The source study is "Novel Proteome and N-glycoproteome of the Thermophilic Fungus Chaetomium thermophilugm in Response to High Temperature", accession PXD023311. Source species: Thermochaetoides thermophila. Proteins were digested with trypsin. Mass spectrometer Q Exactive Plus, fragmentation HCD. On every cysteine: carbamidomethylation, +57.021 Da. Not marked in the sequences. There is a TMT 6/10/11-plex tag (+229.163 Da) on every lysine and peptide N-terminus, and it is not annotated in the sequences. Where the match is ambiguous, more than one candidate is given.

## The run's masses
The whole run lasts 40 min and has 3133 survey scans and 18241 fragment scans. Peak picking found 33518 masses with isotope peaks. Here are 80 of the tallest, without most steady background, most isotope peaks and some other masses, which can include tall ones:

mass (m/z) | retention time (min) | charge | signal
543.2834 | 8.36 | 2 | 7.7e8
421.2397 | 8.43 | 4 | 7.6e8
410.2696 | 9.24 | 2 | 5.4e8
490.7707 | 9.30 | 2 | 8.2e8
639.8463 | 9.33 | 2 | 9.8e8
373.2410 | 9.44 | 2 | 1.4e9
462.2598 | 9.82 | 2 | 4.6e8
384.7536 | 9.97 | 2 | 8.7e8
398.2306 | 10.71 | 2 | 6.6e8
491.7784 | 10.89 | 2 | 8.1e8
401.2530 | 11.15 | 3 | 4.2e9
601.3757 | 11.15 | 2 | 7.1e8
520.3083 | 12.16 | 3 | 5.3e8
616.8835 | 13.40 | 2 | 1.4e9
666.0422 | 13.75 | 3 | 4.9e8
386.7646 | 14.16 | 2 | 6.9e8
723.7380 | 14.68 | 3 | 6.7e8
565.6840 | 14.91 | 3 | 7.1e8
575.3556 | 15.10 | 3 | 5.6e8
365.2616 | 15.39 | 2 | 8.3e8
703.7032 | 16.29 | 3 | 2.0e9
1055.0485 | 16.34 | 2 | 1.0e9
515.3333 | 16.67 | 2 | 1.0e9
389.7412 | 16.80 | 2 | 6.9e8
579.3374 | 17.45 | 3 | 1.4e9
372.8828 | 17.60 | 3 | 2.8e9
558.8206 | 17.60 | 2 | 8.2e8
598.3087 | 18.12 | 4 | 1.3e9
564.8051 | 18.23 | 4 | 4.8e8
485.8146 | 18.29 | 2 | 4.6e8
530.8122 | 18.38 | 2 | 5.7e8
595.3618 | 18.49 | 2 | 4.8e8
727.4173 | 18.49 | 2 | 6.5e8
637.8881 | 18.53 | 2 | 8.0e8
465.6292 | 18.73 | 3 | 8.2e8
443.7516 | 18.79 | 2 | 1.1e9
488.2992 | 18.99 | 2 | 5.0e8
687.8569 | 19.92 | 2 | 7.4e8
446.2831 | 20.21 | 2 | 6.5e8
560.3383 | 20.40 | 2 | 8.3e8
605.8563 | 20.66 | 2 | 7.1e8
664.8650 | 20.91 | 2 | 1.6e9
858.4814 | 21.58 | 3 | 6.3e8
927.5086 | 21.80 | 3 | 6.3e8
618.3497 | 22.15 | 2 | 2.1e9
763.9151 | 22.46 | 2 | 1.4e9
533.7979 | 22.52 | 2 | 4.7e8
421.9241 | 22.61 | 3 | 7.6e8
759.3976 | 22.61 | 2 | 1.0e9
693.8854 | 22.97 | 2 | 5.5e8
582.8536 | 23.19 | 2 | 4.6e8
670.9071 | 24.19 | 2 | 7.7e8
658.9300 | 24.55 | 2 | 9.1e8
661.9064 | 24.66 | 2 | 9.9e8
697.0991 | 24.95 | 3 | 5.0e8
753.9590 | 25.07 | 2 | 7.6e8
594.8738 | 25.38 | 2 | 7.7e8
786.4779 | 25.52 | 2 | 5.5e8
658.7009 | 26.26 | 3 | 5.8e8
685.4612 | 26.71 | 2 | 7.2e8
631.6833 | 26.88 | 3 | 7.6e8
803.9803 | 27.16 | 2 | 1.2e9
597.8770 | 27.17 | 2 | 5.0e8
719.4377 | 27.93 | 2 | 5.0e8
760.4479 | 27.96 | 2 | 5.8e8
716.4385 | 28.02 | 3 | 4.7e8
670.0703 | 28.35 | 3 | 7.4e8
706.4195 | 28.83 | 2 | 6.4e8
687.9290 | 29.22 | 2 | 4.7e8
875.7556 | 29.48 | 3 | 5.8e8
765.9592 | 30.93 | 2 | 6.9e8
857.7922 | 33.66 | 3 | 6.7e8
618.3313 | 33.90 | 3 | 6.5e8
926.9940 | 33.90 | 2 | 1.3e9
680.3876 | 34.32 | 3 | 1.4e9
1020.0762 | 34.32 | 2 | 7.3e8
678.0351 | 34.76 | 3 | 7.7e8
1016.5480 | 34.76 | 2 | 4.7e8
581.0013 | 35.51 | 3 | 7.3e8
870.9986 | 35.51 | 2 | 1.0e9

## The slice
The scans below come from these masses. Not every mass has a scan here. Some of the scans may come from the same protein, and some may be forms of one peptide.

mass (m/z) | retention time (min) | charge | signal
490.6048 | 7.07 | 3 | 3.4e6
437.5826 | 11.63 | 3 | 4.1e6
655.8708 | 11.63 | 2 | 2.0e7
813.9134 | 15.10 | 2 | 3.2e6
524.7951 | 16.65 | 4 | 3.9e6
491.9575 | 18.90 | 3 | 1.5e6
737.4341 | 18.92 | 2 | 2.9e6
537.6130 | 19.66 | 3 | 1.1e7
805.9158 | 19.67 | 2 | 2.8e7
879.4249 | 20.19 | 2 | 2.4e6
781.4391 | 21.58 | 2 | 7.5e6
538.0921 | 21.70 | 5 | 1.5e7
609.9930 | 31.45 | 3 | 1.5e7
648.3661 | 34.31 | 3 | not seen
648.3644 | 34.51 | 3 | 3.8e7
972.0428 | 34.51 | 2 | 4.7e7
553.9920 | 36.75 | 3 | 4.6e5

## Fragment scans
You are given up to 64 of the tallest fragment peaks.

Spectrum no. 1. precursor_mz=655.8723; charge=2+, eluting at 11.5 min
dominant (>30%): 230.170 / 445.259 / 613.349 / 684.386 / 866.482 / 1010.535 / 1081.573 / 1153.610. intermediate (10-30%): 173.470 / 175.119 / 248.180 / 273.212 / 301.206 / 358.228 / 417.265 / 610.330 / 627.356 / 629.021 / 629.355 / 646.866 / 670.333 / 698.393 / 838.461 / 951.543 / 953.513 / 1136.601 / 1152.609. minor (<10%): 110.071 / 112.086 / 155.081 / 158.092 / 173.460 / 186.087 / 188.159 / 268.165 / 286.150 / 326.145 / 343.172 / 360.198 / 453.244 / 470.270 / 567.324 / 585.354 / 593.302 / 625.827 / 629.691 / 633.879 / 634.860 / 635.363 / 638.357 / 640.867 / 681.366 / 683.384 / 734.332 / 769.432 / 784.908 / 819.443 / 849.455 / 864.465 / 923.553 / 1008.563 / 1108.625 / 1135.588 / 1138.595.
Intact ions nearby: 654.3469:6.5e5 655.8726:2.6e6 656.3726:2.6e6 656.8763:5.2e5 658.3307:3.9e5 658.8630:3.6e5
Call: AGSPAAPGLGQR, 0.99
Protein: Protein phosphatase PP2A regulatory subunit B (CTHT_0010180, G0S0I9, Chaetomium thermophilum)
Peak identities: b6 = 684.386, y9 = 866.482, b3 = 445.259, y11 = 1010.535, cleaved tag = 230.170, b5 = 613.349, y1 = 175.119, y6 = 627.356, y6-NH3 = 610.330, b1 = 301.206, parent-H2O 2+ = 646.866, a3 = 417.265, y10 = 953.513, b9 = 951.543, b2 = 358.228, a1 = 273.212, b8 = 838.461, y7 = 698.393, b10 = 1008.563, a9 = 923.553, y8 = 769.432, y3-NH3 = 343.172, a5 = 585.354, internal PGLGQ = 453.244, y3 = 360.198, y7-NH3 = 681.366, internal GQ = 186.087, y9-NH3 = 849.455, internal PG = 155.081, internal PGL = 268.165, y1-NH3 = 158.092, R-NH3 immonium = 112.086, y2-NH3 = 286.150

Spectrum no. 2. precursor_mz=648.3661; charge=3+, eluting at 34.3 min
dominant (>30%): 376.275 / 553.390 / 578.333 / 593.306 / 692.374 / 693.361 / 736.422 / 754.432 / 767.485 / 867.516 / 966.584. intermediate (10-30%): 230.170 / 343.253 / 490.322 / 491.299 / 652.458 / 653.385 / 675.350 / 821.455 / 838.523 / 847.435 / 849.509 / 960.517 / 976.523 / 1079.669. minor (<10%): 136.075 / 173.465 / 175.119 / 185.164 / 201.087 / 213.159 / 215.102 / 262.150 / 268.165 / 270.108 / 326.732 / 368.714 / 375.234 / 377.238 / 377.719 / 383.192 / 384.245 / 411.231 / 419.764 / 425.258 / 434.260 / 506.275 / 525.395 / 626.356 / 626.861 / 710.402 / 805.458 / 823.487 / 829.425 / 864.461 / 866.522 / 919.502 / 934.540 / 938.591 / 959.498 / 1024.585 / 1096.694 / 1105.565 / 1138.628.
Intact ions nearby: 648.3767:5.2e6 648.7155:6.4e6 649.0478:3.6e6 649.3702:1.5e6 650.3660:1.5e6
Call: LPIVDAEGNLVSMISR, 0.99
Protein: Inosine-5'-monophosphate dehydrogenase (CTHT_0060430, G0SF13, Chaetomium thermophilum)
Peak identities: y6 = 692.374, b3 = 553.390, b5 = 767.485, y5 = 593.306, cleaved tag = 230.170, b4 = 652.458, y9 = 976.523, b1 = 343.253, b6 = 838.523, y6-NH3 = 675.350, y7 = 805.458, b9 = 1138.628, y8 = 919.502, y9-NH3 = 959.498, b8 = 1024.585, y2 = 262.150, y4 = 506.275, y1 = 175.119, a3 = 525.395, y10 = 1105.565, y3 = 375.234

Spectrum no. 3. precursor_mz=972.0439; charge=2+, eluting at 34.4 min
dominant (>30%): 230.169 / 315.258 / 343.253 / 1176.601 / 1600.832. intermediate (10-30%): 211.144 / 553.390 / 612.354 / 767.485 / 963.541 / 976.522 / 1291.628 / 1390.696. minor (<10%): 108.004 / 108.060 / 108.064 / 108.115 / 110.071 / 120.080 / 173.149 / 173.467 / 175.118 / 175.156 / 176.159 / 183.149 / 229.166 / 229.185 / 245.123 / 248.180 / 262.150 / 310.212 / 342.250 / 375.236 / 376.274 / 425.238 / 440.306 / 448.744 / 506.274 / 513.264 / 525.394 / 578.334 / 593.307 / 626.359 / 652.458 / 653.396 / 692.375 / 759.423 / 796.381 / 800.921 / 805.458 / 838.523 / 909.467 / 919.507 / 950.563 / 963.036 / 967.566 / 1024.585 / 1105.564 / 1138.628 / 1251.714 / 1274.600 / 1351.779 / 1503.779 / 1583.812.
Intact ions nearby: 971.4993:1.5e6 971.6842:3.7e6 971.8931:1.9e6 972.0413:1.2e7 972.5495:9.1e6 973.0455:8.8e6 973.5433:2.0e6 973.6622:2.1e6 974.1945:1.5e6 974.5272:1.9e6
The same neutral mass as scan 2, in a different charge state and at about the same time. Recurring here: scan 2's y3, y4, y5, y6, y7, y8, y9 and y10.
Call: LPIVDAEGNLVSMISR, 0.99
Protein: Inosine-5'-monophosphate dehydrogenase (CTHT_0060430, G0SF13, Chaetomium thermophilum)
Peak identities: b1 = 343.253, cleaved tag = 230.169, a1 = 315.258, y15 = 1600.832, y11 = 1176.601, b5 = 767.485, y9 = 976.522, y12 = 1291.628, y13 = 1390.696, parent-H2O 2+ 13C = 963.541, b3 = 553.390, internal PI = 211.144, internal PI-CO = 183.149, b4 = 652.458, b9 = 1138.628, y10 = 1105.564, y1 = 175.118, b7 = 967.566, y5 = 593.307, parent-H2O 2+ = 963.036, b2 = 440.306, internal PIVD = 425.238, b10 = 1251.714, a3 = 525.394, y14 = 1503.779, b6 = 838.523, y15 2+ = 800.921, y6 = 692.375, y7 = 805.458, b8 = 1024.585, y4 = 506.274, internal PIV = 310.212, y2-NH3 = 245.123, y12-NH3 = 1274.600, y2 = 262.150, y8 = 919.507, y3 = 375.236, y15-NH3 = 1583.812

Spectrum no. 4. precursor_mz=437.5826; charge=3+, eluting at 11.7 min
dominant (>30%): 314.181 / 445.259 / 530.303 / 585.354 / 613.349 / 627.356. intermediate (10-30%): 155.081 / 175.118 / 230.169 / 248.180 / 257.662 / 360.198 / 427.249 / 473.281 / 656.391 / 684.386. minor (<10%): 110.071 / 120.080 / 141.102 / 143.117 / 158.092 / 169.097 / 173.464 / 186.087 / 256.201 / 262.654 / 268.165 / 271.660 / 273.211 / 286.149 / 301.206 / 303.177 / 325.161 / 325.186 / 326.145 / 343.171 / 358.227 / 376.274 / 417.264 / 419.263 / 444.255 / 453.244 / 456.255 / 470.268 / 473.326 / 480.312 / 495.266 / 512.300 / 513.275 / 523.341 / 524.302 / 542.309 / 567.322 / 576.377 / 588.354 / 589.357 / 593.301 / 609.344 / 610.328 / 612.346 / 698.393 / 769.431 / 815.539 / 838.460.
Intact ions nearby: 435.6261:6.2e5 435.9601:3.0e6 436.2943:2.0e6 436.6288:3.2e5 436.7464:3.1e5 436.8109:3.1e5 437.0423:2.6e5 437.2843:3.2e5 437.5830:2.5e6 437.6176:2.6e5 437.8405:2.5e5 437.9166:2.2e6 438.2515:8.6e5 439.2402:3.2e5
Same neutral mass as scan 1, in a different charge state and at about the same time. Recurring here: that scan's b5, b6, b8, y1, y3, y6, y7 and y8.
Call: AGSPAAPGLGQR, 0.99
Protein: Protein phosphatase PP2A regulatory subunit B (CTHT_0010180, G0S0I9, Chaetomium thermophilum)
Peak identities: b5 = 613.349, y6 = 627.356, y5 = 530.303, b3 = 445.259, y6 2+ = 314.181, a5 = 585.354, b6 = 684.386, a6 = 656.391, y3 = 360.198, y4 = 473.281, b3-H2O = 427.249, internal PG = 155.081, cleaved tag = 230.169, y1 = 175.118, y7 = 698.393, y6-NH3 = 610.328, a3 = 417.264, b1 = 301.206, b2 = 358.227, y3-NH3 = 343.171, y5-NH3 = 513.275, internal PGL = 268.165, internal GQ = 186.087, b4 = 542.309, b4-H2O = 524.302, a1 = 273.211, y8 = 769.431, internal PA-CO = 141.102, internal PA = 169.097, y1-NH3 = 158.092, internal PGLGQ = 453.244, y2-NH3 = 286.149, y4-NH3 = 456.255, b8 = 838.460, y2 = 303.177, internal PGLG = 325.186

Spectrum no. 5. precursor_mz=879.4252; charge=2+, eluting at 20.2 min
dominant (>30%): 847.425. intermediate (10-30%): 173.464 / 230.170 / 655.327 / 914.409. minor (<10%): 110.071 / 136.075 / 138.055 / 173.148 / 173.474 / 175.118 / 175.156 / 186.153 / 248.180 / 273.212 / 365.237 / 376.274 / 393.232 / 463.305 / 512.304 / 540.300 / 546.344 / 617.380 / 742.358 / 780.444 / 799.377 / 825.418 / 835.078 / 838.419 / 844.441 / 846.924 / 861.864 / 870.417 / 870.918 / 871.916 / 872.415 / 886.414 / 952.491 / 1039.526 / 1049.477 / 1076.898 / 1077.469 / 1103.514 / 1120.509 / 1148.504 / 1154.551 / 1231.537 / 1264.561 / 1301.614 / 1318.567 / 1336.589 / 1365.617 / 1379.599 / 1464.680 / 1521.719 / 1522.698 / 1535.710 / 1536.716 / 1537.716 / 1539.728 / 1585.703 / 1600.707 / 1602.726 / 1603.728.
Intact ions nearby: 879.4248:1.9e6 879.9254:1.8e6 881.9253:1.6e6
Call: YFDSGDYAM[+15.9949]SK, 0.99
Protein: mRNA stability protein (CTHT_0046210, G0S9K5, Chaetomium thermophilum)
Peak identities: parent-CH4SO 2+ = 847.425, cleaved tag = 230.170, b3 = 655.327, b6 = 914.409, y5-CH4SO = 780.444, y8-CH4SO = 1039.526, b1 = 393.232, y1 = 376.274, y2 = 463.305, a7 = 1049.477, a1 = 365.237, y10-CH4SO = 1301.614, b2 = 540.300, b8 = 1148.504, y3-CH4SO = 546.344, y8 = 1103.514, y9-CH4SO = 1154.551, y7-CH4SO = 952.491, b7 = 1077.469, b4 = 742.358, parent-NH3 2+ = 870.918, a6 = 886.414, y4-CH4SO = 617.380, y10 = 1365.617, y5 = 844.441, b9-CH4SO = 1231.537, b5 = 799.377, a8 = 1120.509, a2 = 512.304, Y immonium = 136.075, parent-H2O 2+ = 870.417, b10-CH4SO = 1318.567

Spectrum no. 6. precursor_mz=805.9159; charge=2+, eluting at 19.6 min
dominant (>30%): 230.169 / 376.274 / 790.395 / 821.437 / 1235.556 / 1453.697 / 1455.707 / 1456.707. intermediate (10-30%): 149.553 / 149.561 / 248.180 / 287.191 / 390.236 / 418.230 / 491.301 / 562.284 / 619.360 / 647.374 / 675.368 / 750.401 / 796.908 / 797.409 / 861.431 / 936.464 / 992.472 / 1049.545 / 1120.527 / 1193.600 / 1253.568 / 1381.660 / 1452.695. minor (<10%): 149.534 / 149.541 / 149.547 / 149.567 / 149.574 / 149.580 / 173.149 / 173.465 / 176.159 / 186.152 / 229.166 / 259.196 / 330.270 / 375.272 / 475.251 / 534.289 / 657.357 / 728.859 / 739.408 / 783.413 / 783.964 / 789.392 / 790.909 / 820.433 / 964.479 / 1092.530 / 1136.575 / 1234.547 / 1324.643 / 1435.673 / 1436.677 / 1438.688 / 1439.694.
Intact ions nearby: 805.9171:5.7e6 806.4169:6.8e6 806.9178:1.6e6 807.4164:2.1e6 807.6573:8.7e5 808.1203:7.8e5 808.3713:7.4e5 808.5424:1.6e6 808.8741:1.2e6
Call: GMGSIDAMQDK, 0.99
Protein: Inosine-5'-monophosphate dehydrogenase (CTHT_0060430, G0SF13, Chaetomium thermophilum)
Peak identities: b6 = 790.395, y1 = 376.274, cleaved tag = 230.169, y5 = 821.437, b10 = 1235.556, b7 = 861.431, parent-NH3 2+ = 797.409, b4 = 562.284, y6 = 936.464, b8 = 992.472, y9 = 1193.600, parent-H2O 2+ = 796.908, b5 = 675.368, y3 = 619.360, y2 = 491.301, b2 = 418.230, y4 = 750.401, b1 = 287.191, b9 = 1120.527, a5 = 647.374, a2 = 390.236, y7 = 1049.545, b3 = 475.251, y8 = 1136.575, y10 = 1324.643, a4 = 534.289, a8 = 964.479, a9 = 1092.530, a1 = 259.196, b5-H2O = 657.357

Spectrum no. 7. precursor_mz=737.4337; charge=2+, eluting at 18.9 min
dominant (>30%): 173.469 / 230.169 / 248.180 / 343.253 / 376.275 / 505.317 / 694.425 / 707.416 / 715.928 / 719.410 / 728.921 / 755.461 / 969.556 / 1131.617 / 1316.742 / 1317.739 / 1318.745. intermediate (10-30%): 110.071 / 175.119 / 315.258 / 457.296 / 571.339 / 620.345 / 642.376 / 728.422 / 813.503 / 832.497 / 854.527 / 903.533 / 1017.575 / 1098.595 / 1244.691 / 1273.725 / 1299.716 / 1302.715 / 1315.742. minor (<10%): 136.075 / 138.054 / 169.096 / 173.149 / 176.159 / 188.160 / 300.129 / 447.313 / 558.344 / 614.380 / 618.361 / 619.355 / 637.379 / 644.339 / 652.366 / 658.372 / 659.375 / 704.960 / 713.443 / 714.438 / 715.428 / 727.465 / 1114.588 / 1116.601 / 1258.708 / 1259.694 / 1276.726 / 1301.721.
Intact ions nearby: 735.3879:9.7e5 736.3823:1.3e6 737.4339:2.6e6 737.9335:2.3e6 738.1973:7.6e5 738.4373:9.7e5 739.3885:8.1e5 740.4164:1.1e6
Call: INNAIVDEK, 0.99
Protein: Peptidyl-prolyl cis-trans isomerase (CTHT_0041950, G0SAE1, Chaetomium thermophilum)
Peak identities: parent-NH3 2+ = 728.921, cleaved tag = 230.169, y2 = 505.317, b7 = 969.556, y1 = 376.275, b1 = 343.253, y8 = 1131.617, b5 = 755.461, y4 = 719.410, b4 = 642.376, y3 = 620.345, a1 = 315.258, b3 = 571.339, y5 = 832.497, b6 = 854.527, b2 = 457.296, y7 = 1017.575, y6 = 903.533, b8 = 1098.595, a4 = 614.380, y8-NH3 = 1114.588, a5 = 727.465, internal NNA = 300.129

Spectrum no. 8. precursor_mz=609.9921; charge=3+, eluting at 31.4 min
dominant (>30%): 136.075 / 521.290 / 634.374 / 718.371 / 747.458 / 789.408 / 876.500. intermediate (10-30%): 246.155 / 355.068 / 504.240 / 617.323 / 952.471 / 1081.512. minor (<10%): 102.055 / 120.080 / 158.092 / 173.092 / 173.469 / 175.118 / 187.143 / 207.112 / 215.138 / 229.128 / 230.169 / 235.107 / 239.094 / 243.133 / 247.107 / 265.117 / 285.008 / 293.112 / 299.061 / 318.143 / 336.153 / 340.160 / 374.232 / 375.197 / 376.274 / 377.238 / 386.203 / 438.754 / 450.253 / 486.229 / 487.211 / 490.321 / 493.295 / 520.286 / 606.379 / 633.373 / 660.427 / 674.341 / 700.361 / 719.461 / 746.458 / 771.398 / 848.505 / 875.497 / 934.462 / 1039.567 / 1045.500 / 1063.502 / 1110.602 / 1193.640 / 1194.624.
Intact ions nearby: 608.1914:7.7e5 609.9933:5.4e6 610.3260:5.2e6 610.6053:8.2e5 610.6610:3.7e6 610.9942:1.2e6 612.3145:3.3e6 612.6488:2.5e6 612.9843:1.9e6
Call: GYALIEYATLEEAR, 0.99
Protein: Putative RNA binding protein (CTHT_0073330, G0SHT8, Chaetomium thermophilum)
Peak identities: b4 = 634.374, b6 = 876.500, Y immonium = 136.075, y6 = 718.371, b5 = 747.458, b3 = 521.290, y7 = 789.408, y8 = 952.471, y4 = 504.240, y5 = 617.323, y9 = 1081.512, y2 = 246.155, a4 = 606.379, y3 = 375.197, y1 = 175.118, y13 2+ = 771.398, y8-H2O = 934.462, y9-H2O = 1063.502, b2 = 450.253, internal IE = 243.133, a6 = 848.505, cleaved tag = 230.169, internal TL = 215.138, a3 = 493.295, E immonium = 102.055, internal TL-CO = 187.143, internal YA-CO = 207.112, b7 = 1039.567, internal EY-CO = 265.117, a5 = 719.461, internal YAT-H2O = 318.143, internal YA = 235.107, y1-NH3 = 158.092, y2-NH3 = 229.128, y4-H2O = 486.229, y6-H2O = 700.361, internal EY = 293.112, b9-H2O = 1193.640, y7-H2O 2+ = 386.203, y4-NH3 = 487.211, internal YAT = 336.153, b8 = 1110.602, internal AT = 173.092

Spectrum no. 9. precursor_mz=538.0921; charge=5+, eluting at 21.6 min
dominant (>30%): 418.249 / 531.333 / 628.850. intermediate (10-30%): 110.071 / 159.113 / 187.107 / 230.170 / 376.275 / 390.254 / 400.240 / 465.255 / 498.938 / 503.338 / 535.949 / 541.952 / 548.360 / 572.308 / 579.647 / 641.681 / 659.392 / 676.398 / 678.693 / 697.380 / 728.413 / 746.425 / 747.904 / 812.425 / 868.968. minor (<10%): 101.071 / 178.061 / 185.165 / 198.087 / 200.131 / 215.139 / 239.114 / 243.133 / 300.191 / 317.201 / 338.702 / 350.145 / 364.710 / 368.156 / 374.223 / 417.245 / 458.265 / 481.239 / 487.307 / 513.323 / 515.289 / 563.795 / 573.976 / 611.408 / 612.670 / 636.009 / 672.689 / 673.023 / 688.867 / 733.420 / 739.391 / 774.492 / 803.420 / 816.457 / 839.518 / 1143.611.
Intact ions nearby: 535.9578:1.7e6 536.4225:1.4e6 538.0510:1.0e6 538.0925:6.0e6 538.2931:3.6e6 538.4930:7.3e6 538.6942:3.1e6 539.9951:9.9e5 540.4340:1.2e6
Call: no peptide assigned

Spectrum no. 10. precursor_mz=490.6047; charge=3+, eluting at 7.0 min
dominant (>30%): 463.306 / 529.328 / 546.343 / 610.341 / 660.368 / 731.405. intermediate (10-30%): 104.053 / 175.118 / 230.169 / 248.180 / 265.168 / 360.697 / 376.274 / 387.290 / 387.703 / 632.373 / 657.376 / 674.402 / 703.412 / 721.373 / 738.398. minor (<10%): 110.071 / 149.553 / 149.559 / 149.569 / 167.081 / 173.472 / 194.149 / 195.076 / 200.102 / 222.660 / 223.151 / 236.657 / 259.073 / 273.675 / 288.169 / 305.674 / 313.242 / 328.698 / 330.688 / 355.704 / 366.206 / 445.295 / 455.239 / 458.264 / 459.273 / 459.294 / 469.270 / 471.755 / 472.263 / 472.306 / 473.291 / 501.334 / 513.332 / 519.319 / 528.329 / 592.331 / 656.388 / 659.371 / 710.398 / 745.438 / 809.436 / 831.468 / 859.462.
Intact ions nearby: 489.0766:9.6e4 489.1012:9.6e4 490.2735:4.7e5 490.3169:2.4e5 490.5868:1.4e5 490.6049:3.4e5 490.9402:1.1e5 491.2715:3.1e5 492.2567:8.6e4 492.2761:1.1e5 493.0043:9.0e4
Call: no peptide assigned

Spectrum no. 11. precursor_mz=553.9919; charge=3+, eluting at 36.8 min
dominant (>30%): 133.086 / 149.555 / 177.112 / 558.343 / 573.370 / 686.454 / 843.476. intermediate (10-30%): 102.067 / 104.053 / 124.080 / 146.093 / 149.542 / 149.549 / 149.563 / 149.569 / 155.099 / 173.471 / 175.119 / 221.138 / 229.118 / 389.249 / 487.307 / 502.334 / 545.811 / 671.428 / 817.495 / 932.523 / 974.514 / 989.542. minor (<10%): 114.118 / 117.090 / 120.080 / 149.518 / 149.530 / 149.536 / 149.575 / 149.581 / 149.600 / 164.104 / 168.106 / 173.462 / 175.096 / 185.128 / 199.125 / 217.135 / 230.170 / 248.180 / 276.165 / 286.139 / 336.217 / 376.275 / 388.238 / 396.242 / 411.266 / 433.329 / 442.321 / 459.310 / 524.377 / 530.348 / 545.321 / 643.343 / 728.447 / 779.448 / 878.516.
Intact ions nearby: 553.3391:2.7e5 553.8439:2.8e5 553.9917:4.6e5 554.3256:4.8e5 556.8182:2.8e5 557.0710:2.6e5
Call: ASVALGDMLALITR, 0.99
Protein: Integral membrane bound transporter domain-containing protein (CTHT_0051070, G0SDA4, Chaetomium thermophilum)
Peak identities: b7 = 843.476, b4 = 558.343, y5 = 573.370, y6 = 686.454, y4 = 502.334, b8 = 974.514, b3 = 487.307, y9 = 989.542, M immonium = 104.053, y3 = 389.249, y1 = 175.119, y7 = 817.495, y8 = 932.523, b5 = 671.428, internal LGD = 286.139, y2 = 276.165, cleaved tag = 230.170, b2 = 388.238, b6 = 728.447, internal AL = 185.128, a4 = 530.348, a3 = 459.310

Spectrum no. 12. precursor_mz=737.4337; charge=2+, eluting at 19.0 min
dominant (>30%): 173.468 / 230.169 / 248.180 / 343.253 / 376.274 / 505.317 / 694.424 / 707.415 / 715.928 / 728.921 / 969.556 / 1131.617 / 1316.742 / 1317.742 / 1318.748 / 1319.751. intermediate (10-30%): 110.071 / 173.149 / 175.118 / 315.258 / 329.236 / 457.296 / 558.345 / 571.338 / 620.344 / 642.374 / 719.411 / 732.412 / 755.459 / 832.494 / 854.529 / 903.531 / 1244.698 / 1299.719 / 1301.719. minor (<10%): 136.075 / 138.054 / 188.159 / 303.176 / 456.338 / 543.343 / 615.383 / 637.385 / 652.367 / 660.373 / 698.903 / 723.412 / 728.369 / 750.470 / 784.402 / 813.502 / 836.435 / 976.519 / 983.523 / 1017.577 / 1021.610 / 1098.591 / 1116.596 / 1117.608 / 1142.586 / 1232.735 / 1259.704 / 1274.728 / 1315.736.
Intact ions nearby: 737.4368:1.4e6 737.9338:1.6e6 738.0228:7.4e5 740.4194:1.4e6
Same precursor as scan 7 and at about the same time. Shared peaks include scan 7's y1, y2, y3, y4, y5, y6, y7 and y8.
Call: INNAIVDEK, 0.99
Protein: Peptidyl-prolyl cis-trans isomerase (CTHT_0041950, G0SAE1, Chaetomium thermophilum)
Peak identities: cleaved tag = 230.169, parent-NH3 2+ = 728.921, y2 = 505.317, b7 = 969.556, b1 = 343.253, y1 = 376.274, y8 = 1131.617, y4 = 719.411, b5 = 755.459, a1 = 315.258, y3 = 620.344, b4 = 642.374, y5 = 832.494, b6 = 854.529, b3 = 571.338, y6 = 903.531, b2 = 457.296, b8 = 1098.591, a3 = 543.343, y7 = 1017.577

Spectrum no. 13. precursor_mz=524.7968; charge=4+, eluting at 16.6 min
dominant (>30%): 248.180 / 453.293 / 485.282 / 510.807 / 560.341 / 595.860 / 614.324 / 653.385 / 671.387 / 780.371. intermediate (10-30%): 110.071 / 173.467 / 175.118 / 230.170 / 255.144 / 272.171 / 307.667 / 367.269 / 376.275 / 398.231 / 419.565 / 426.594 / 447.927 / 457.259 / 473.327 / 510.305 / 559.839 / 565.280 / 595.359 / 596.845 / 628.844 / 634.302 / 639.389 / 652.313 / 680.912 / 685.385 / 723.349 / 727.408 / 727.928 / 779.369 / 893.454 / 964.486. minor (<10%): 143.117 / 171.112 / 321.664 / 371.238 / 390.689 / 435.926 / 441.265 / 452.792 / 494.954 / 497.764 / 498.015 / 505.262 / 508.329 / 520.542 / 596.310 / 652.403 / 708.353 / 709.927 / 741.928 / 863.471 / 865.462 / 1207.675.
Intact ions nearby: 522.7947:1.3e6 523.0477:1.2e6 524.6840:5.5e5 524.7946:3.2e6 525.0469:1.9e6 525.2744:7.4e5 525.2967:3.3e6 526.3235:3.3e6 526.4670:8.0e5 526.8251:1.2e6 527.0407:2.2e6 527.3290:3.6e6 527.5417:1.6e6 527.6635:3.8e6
Call: SEPAIITM[+15.9949]YQDLLK, 0.90
Protein: Uncharacterized protein (CTHT_0051450, G0SDE0, Chaetomium thermophilum)
Peak identities: b4 = 614.324, y9-CH4SO 2+ = 653.385, y9 2+ = 685.385, y8-CH4SO 2+ = 596.845, b5 = 727.408, y8 2+ = 628.844, cleaved tag = 230.170, y1 = 376.275, y10-CH4SO 2+ = 709.927, y10 2+ = 741.928, parent-NH3 4+ = 520.542

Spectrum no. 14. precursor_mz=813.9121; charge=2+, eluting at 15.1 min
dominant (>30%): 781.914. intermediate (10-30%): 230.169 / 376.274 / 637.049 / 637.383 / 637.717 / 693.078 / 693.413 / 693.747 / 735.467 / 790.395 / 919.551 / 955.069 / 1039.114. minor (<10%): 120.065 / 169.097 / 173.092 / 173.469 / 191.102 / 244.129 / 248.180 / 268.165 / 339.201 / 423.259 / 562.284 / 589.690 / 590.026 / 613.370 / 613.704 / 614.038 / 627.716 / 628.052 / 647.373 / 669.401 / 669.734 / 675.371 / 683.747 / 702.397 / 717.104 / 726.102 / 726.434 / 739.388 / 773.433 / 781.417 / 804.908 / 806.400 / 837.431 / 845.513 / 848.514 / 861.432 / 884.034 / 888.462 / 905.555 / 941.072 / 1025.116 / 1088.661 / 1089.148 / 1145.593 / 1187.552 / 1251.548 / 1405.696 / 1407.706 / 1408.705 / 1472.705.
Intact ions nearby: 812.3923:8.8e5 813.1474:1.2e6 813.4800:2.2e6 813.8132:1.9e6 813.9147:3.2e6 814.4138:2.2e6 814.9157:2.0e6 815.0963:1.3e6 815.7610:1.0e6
Compared with scan 6, the neutral mass is about 15.99 Da heavier. Recurring here: scan 6's b4, b5, b6, b7 and y1. Moved by the same mass: scan 6's b10 to 1251.548, y5 to 837.431.
Call: GMGSIDAM[+15.9949]QDK, 0.90
Protein: Inosine-5'-monophosphate dehydrogenase (CTHT_0060430, G0SF13, Chaetomium thermophilum)
Peak identities: parent-CH4SO 2+ = 781.914, b6 = 790.395, cleaved tag = 230.169, y1 = 376.274, y5-CH4SO = 773.433, b10-CH4SO = 1187.552, parent-H2O 2+ = 804.908, b7 = 861.432, b4 = 562.284, y6-CH4SO = 888.462, b10 = 1251.548, y5 = 837.431, y4-CH4SO = 702.397, b5 = 675.371, y9-CH4SO = 1145.593, a5 = 647.373

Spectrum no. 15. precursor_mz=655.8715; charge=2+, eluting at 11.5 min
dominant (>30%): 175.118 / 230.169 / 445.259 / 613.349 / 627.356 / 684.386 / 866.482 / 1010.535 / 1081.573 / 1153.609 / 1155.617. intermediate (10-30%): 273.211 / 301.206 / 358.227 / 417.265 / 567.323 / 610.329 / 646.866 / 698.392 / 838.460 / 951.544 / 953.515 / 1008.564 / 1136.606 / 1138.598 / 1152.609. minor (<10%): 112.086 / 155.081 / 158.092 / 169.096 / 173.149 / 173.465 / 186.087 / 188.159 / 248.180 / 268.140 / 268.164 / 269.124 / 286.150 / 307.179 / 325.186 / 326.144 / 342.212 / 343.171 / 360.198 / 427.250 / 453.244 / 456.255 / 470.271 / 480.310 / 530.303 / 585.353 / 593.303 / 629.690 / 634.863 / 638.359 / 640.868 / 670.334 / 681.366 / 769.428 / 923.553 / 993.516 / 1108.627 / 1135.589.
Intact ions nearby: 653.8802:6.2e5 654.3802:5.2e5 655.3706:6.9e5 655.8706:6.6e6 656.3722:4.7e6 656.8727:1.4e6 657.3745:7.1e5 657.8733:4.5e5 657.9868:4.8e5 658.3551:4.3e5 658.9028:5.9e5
The same precursor as scan 1 and at about the same time. Recurring here: scan 1's y1, y3, y6, y7, y8, y9, y10 and y11.
Call: AGSPAAPGLGQR, 0.99
Protein: Protein phosphatase PP2A regulatory subunit B (CTHT_0010180, G0S0I9, Chaetomium thermophilum)
Peak identities: b6 = 684.386, y9 = 866.482, y11 = 1010.535, b3 = 445.259, cleaved tag = 230.169, b5 = 613.349, y1 = 175.118, y6 = 627.356, y6-NH3 = 610.329, b1 = 301.206, parent-H2O 2+ = 646.866, a3 = 417.265, b8 = 838.460, a1 = 273.211, b2 = 358.227, b9 = 951.544, y10 = 953.515, y7 = 698.392, b10 = 1008.564, y3-NH3 = 343.171, a5 = 585.353, a9 = 923.553, internal PGLGQ = 453.244, y2-NH3 = 286.150, internal PG = 155.081, y7-NH3 = 681.366, y8 = 769.428, internal GQ = 186.087, y3 = 360.198, y4-NH3 = 456.255, b3-H2O = 427.250, y1-NH3 = 158.092, y11-NH3 = 993.516, internal PGL = 268.164, internal PGLG = 325.186, R-NH3 immonium = 112.086, y5 = 530.303, internal PA = 169.096

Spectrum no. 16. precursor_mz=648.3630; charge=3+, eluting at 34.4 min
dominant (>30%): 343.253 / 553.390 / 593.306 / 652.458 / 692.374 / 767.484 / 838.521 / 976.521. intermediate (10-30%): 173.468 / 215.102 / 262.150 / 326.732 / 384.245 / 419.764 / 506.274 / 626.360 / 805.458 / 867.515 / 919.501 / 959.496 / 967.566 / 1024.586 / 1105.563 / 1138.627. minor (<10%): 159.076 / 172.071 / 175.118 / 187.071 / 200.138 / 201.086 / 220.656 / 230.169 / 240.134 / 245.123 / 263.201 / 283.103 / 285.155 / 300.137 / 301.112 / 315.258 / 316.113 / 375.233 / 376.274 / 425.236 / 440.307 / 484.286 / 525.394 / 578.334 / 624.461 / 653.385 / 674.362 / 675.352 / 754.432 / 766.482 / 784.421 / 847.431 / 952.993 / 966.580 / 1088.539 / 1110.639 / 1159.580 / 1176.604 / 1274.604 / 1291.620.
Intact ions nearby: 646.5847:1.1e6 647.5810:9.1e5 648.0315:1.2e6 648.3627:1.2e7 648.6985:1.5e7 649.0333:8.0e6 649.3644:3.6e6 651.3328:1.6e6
The same neutral mass as scan 3, at another charge and at about the same time. Shared peaks include that scan's y5, y6, y7, y8, y9, y10, y11 and y12.
Call: LPIVDAEGNLVSMISR, 0.99
Protein: Inosine-5'-monophosphate dehydrogenase (CTHT_0060430, G0SF13, Chaetomium thermophilum)
Peak identities: y6 = 692.374, y5 = 593.306, b5 = 767.484, b3 = 553.390, b4 = 652.458, y9 = 976.521, b6 = 838.521, b1 = 343.253, b9 = 1138.627, y7 = 805.458, b7 = 967.566, y8 = 919.501, b8 = 1024.586, internal VD = 215.102, y10 = 1105.563, y9-NH3 = 959.496, y4 = 506.274, y2 = 262.150, y1 = 175.118, internal DA = 187.071, a3 = 525.394, internal AE = 201.086, y10-NH3 = 1088.539, cleaved tag = 230.169, y3 = 375.233, y12 = 1291.620, y2-NH3 = 245.123, internal GN = 172.071, internal DAE = 316.113, internal DA-CO = 159.076, y12-NH3 = 1274.604, a4 = 624.461, y11 = 1176.604, b2 = 440.307, internal PIVD = 425.236, y6-H2O = 674.362, a1 = 315.258, internal EGN-H2O = 283.103, internal GNL = 285.155, internal EGN = 301.112, a9 = 1110.639, y11-NH3 = 1159.580, y6-NH3 = 675.352

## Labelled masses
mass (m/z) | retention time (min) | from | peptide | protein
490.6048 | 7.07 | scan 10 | unknown | -
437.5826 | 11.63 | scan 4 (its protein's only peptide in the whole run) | AGSPAAPGLGQR | Protein phosphatase PP2A regulatory subunit B (G0S0I9) (rests on one peptide)
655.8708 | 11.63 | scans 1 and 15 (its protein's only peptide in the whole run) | AGSPAAPGLGQR | Protein phosphatase PP2A regulatory subunit B (G0S0I9) (rests on one peptide)
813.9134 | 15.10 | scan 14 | GMGSIDAM[+15.9949]QDK | Inosine-5'-monophosphate dehydrogenase (G0SF13)
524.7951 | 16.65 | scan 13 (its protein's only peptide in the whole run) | SEPAIITM[+15.9949]YQDLLK | Uncharacterized protein (G0SDE0) (rests on one peptide)
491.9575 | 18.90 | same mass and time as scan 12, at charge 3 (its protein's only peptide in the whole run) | INNAIVDEK | Peptidyl-prolyl cis-trans isomerase (G0SAE1) (rests on one peptide)
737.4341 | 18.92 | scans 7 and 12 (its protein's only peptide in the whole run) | INNAIVDEK | Peptidyl-prolyl cis-trans isomerase (G0SAE1) (rests on one peptide)
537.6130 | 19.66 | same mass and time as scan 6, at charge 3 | GMGSIDAMQDK | Inosine-5'-monophosphate dehydrogenase (G0SF13)
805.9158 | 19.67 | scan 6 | GMGSIDAMQDK | Inosine-5'-monophosphate dehydrogenase (G0SF13)
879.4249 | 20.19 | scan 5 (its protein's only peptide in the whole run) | YFDSGDYAM[+15.9949]SK | mRNA stability protein (G0S9K5) (rests on one peptide)
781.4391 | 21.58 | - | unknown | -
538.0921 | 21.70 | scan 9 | unknown | -
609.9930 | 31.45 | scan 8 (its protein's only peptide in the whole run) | GYALIEYATLEEAR | Putative RNA binding protein (G0SHT8) (rests on one peptide)
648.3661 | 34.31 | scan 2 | LPIVDAEGNLVSMISR | Inosine-5'-monophosphate dehydrogenase (G0SF13)
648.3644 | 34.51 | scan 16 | LPIVDAEGNLVSMISR | Inosine-5'-monophosphate dehydrogenase (G0SF13)
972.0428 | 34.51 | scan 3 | LPIVDAEGNLVSMISR | Inosine-5'-monophosphate dehydrogenase (G0SF13)
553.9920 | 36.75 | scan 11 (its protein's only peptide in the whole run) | ASVALGDMLALITR | Integral membrane bound transporter domain-containing protein (G0SDA4) (rests on one peptide)

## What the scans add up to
- Scans 2, 3, 6, 14 and 16: 2 peptides of Inosine-5'-monophosphate dehydrogenase (CTHT_0060430, G0SF13, Chaetomium thermophilum). These scans cover residues 224-239 and 430-440 of its 543 residues.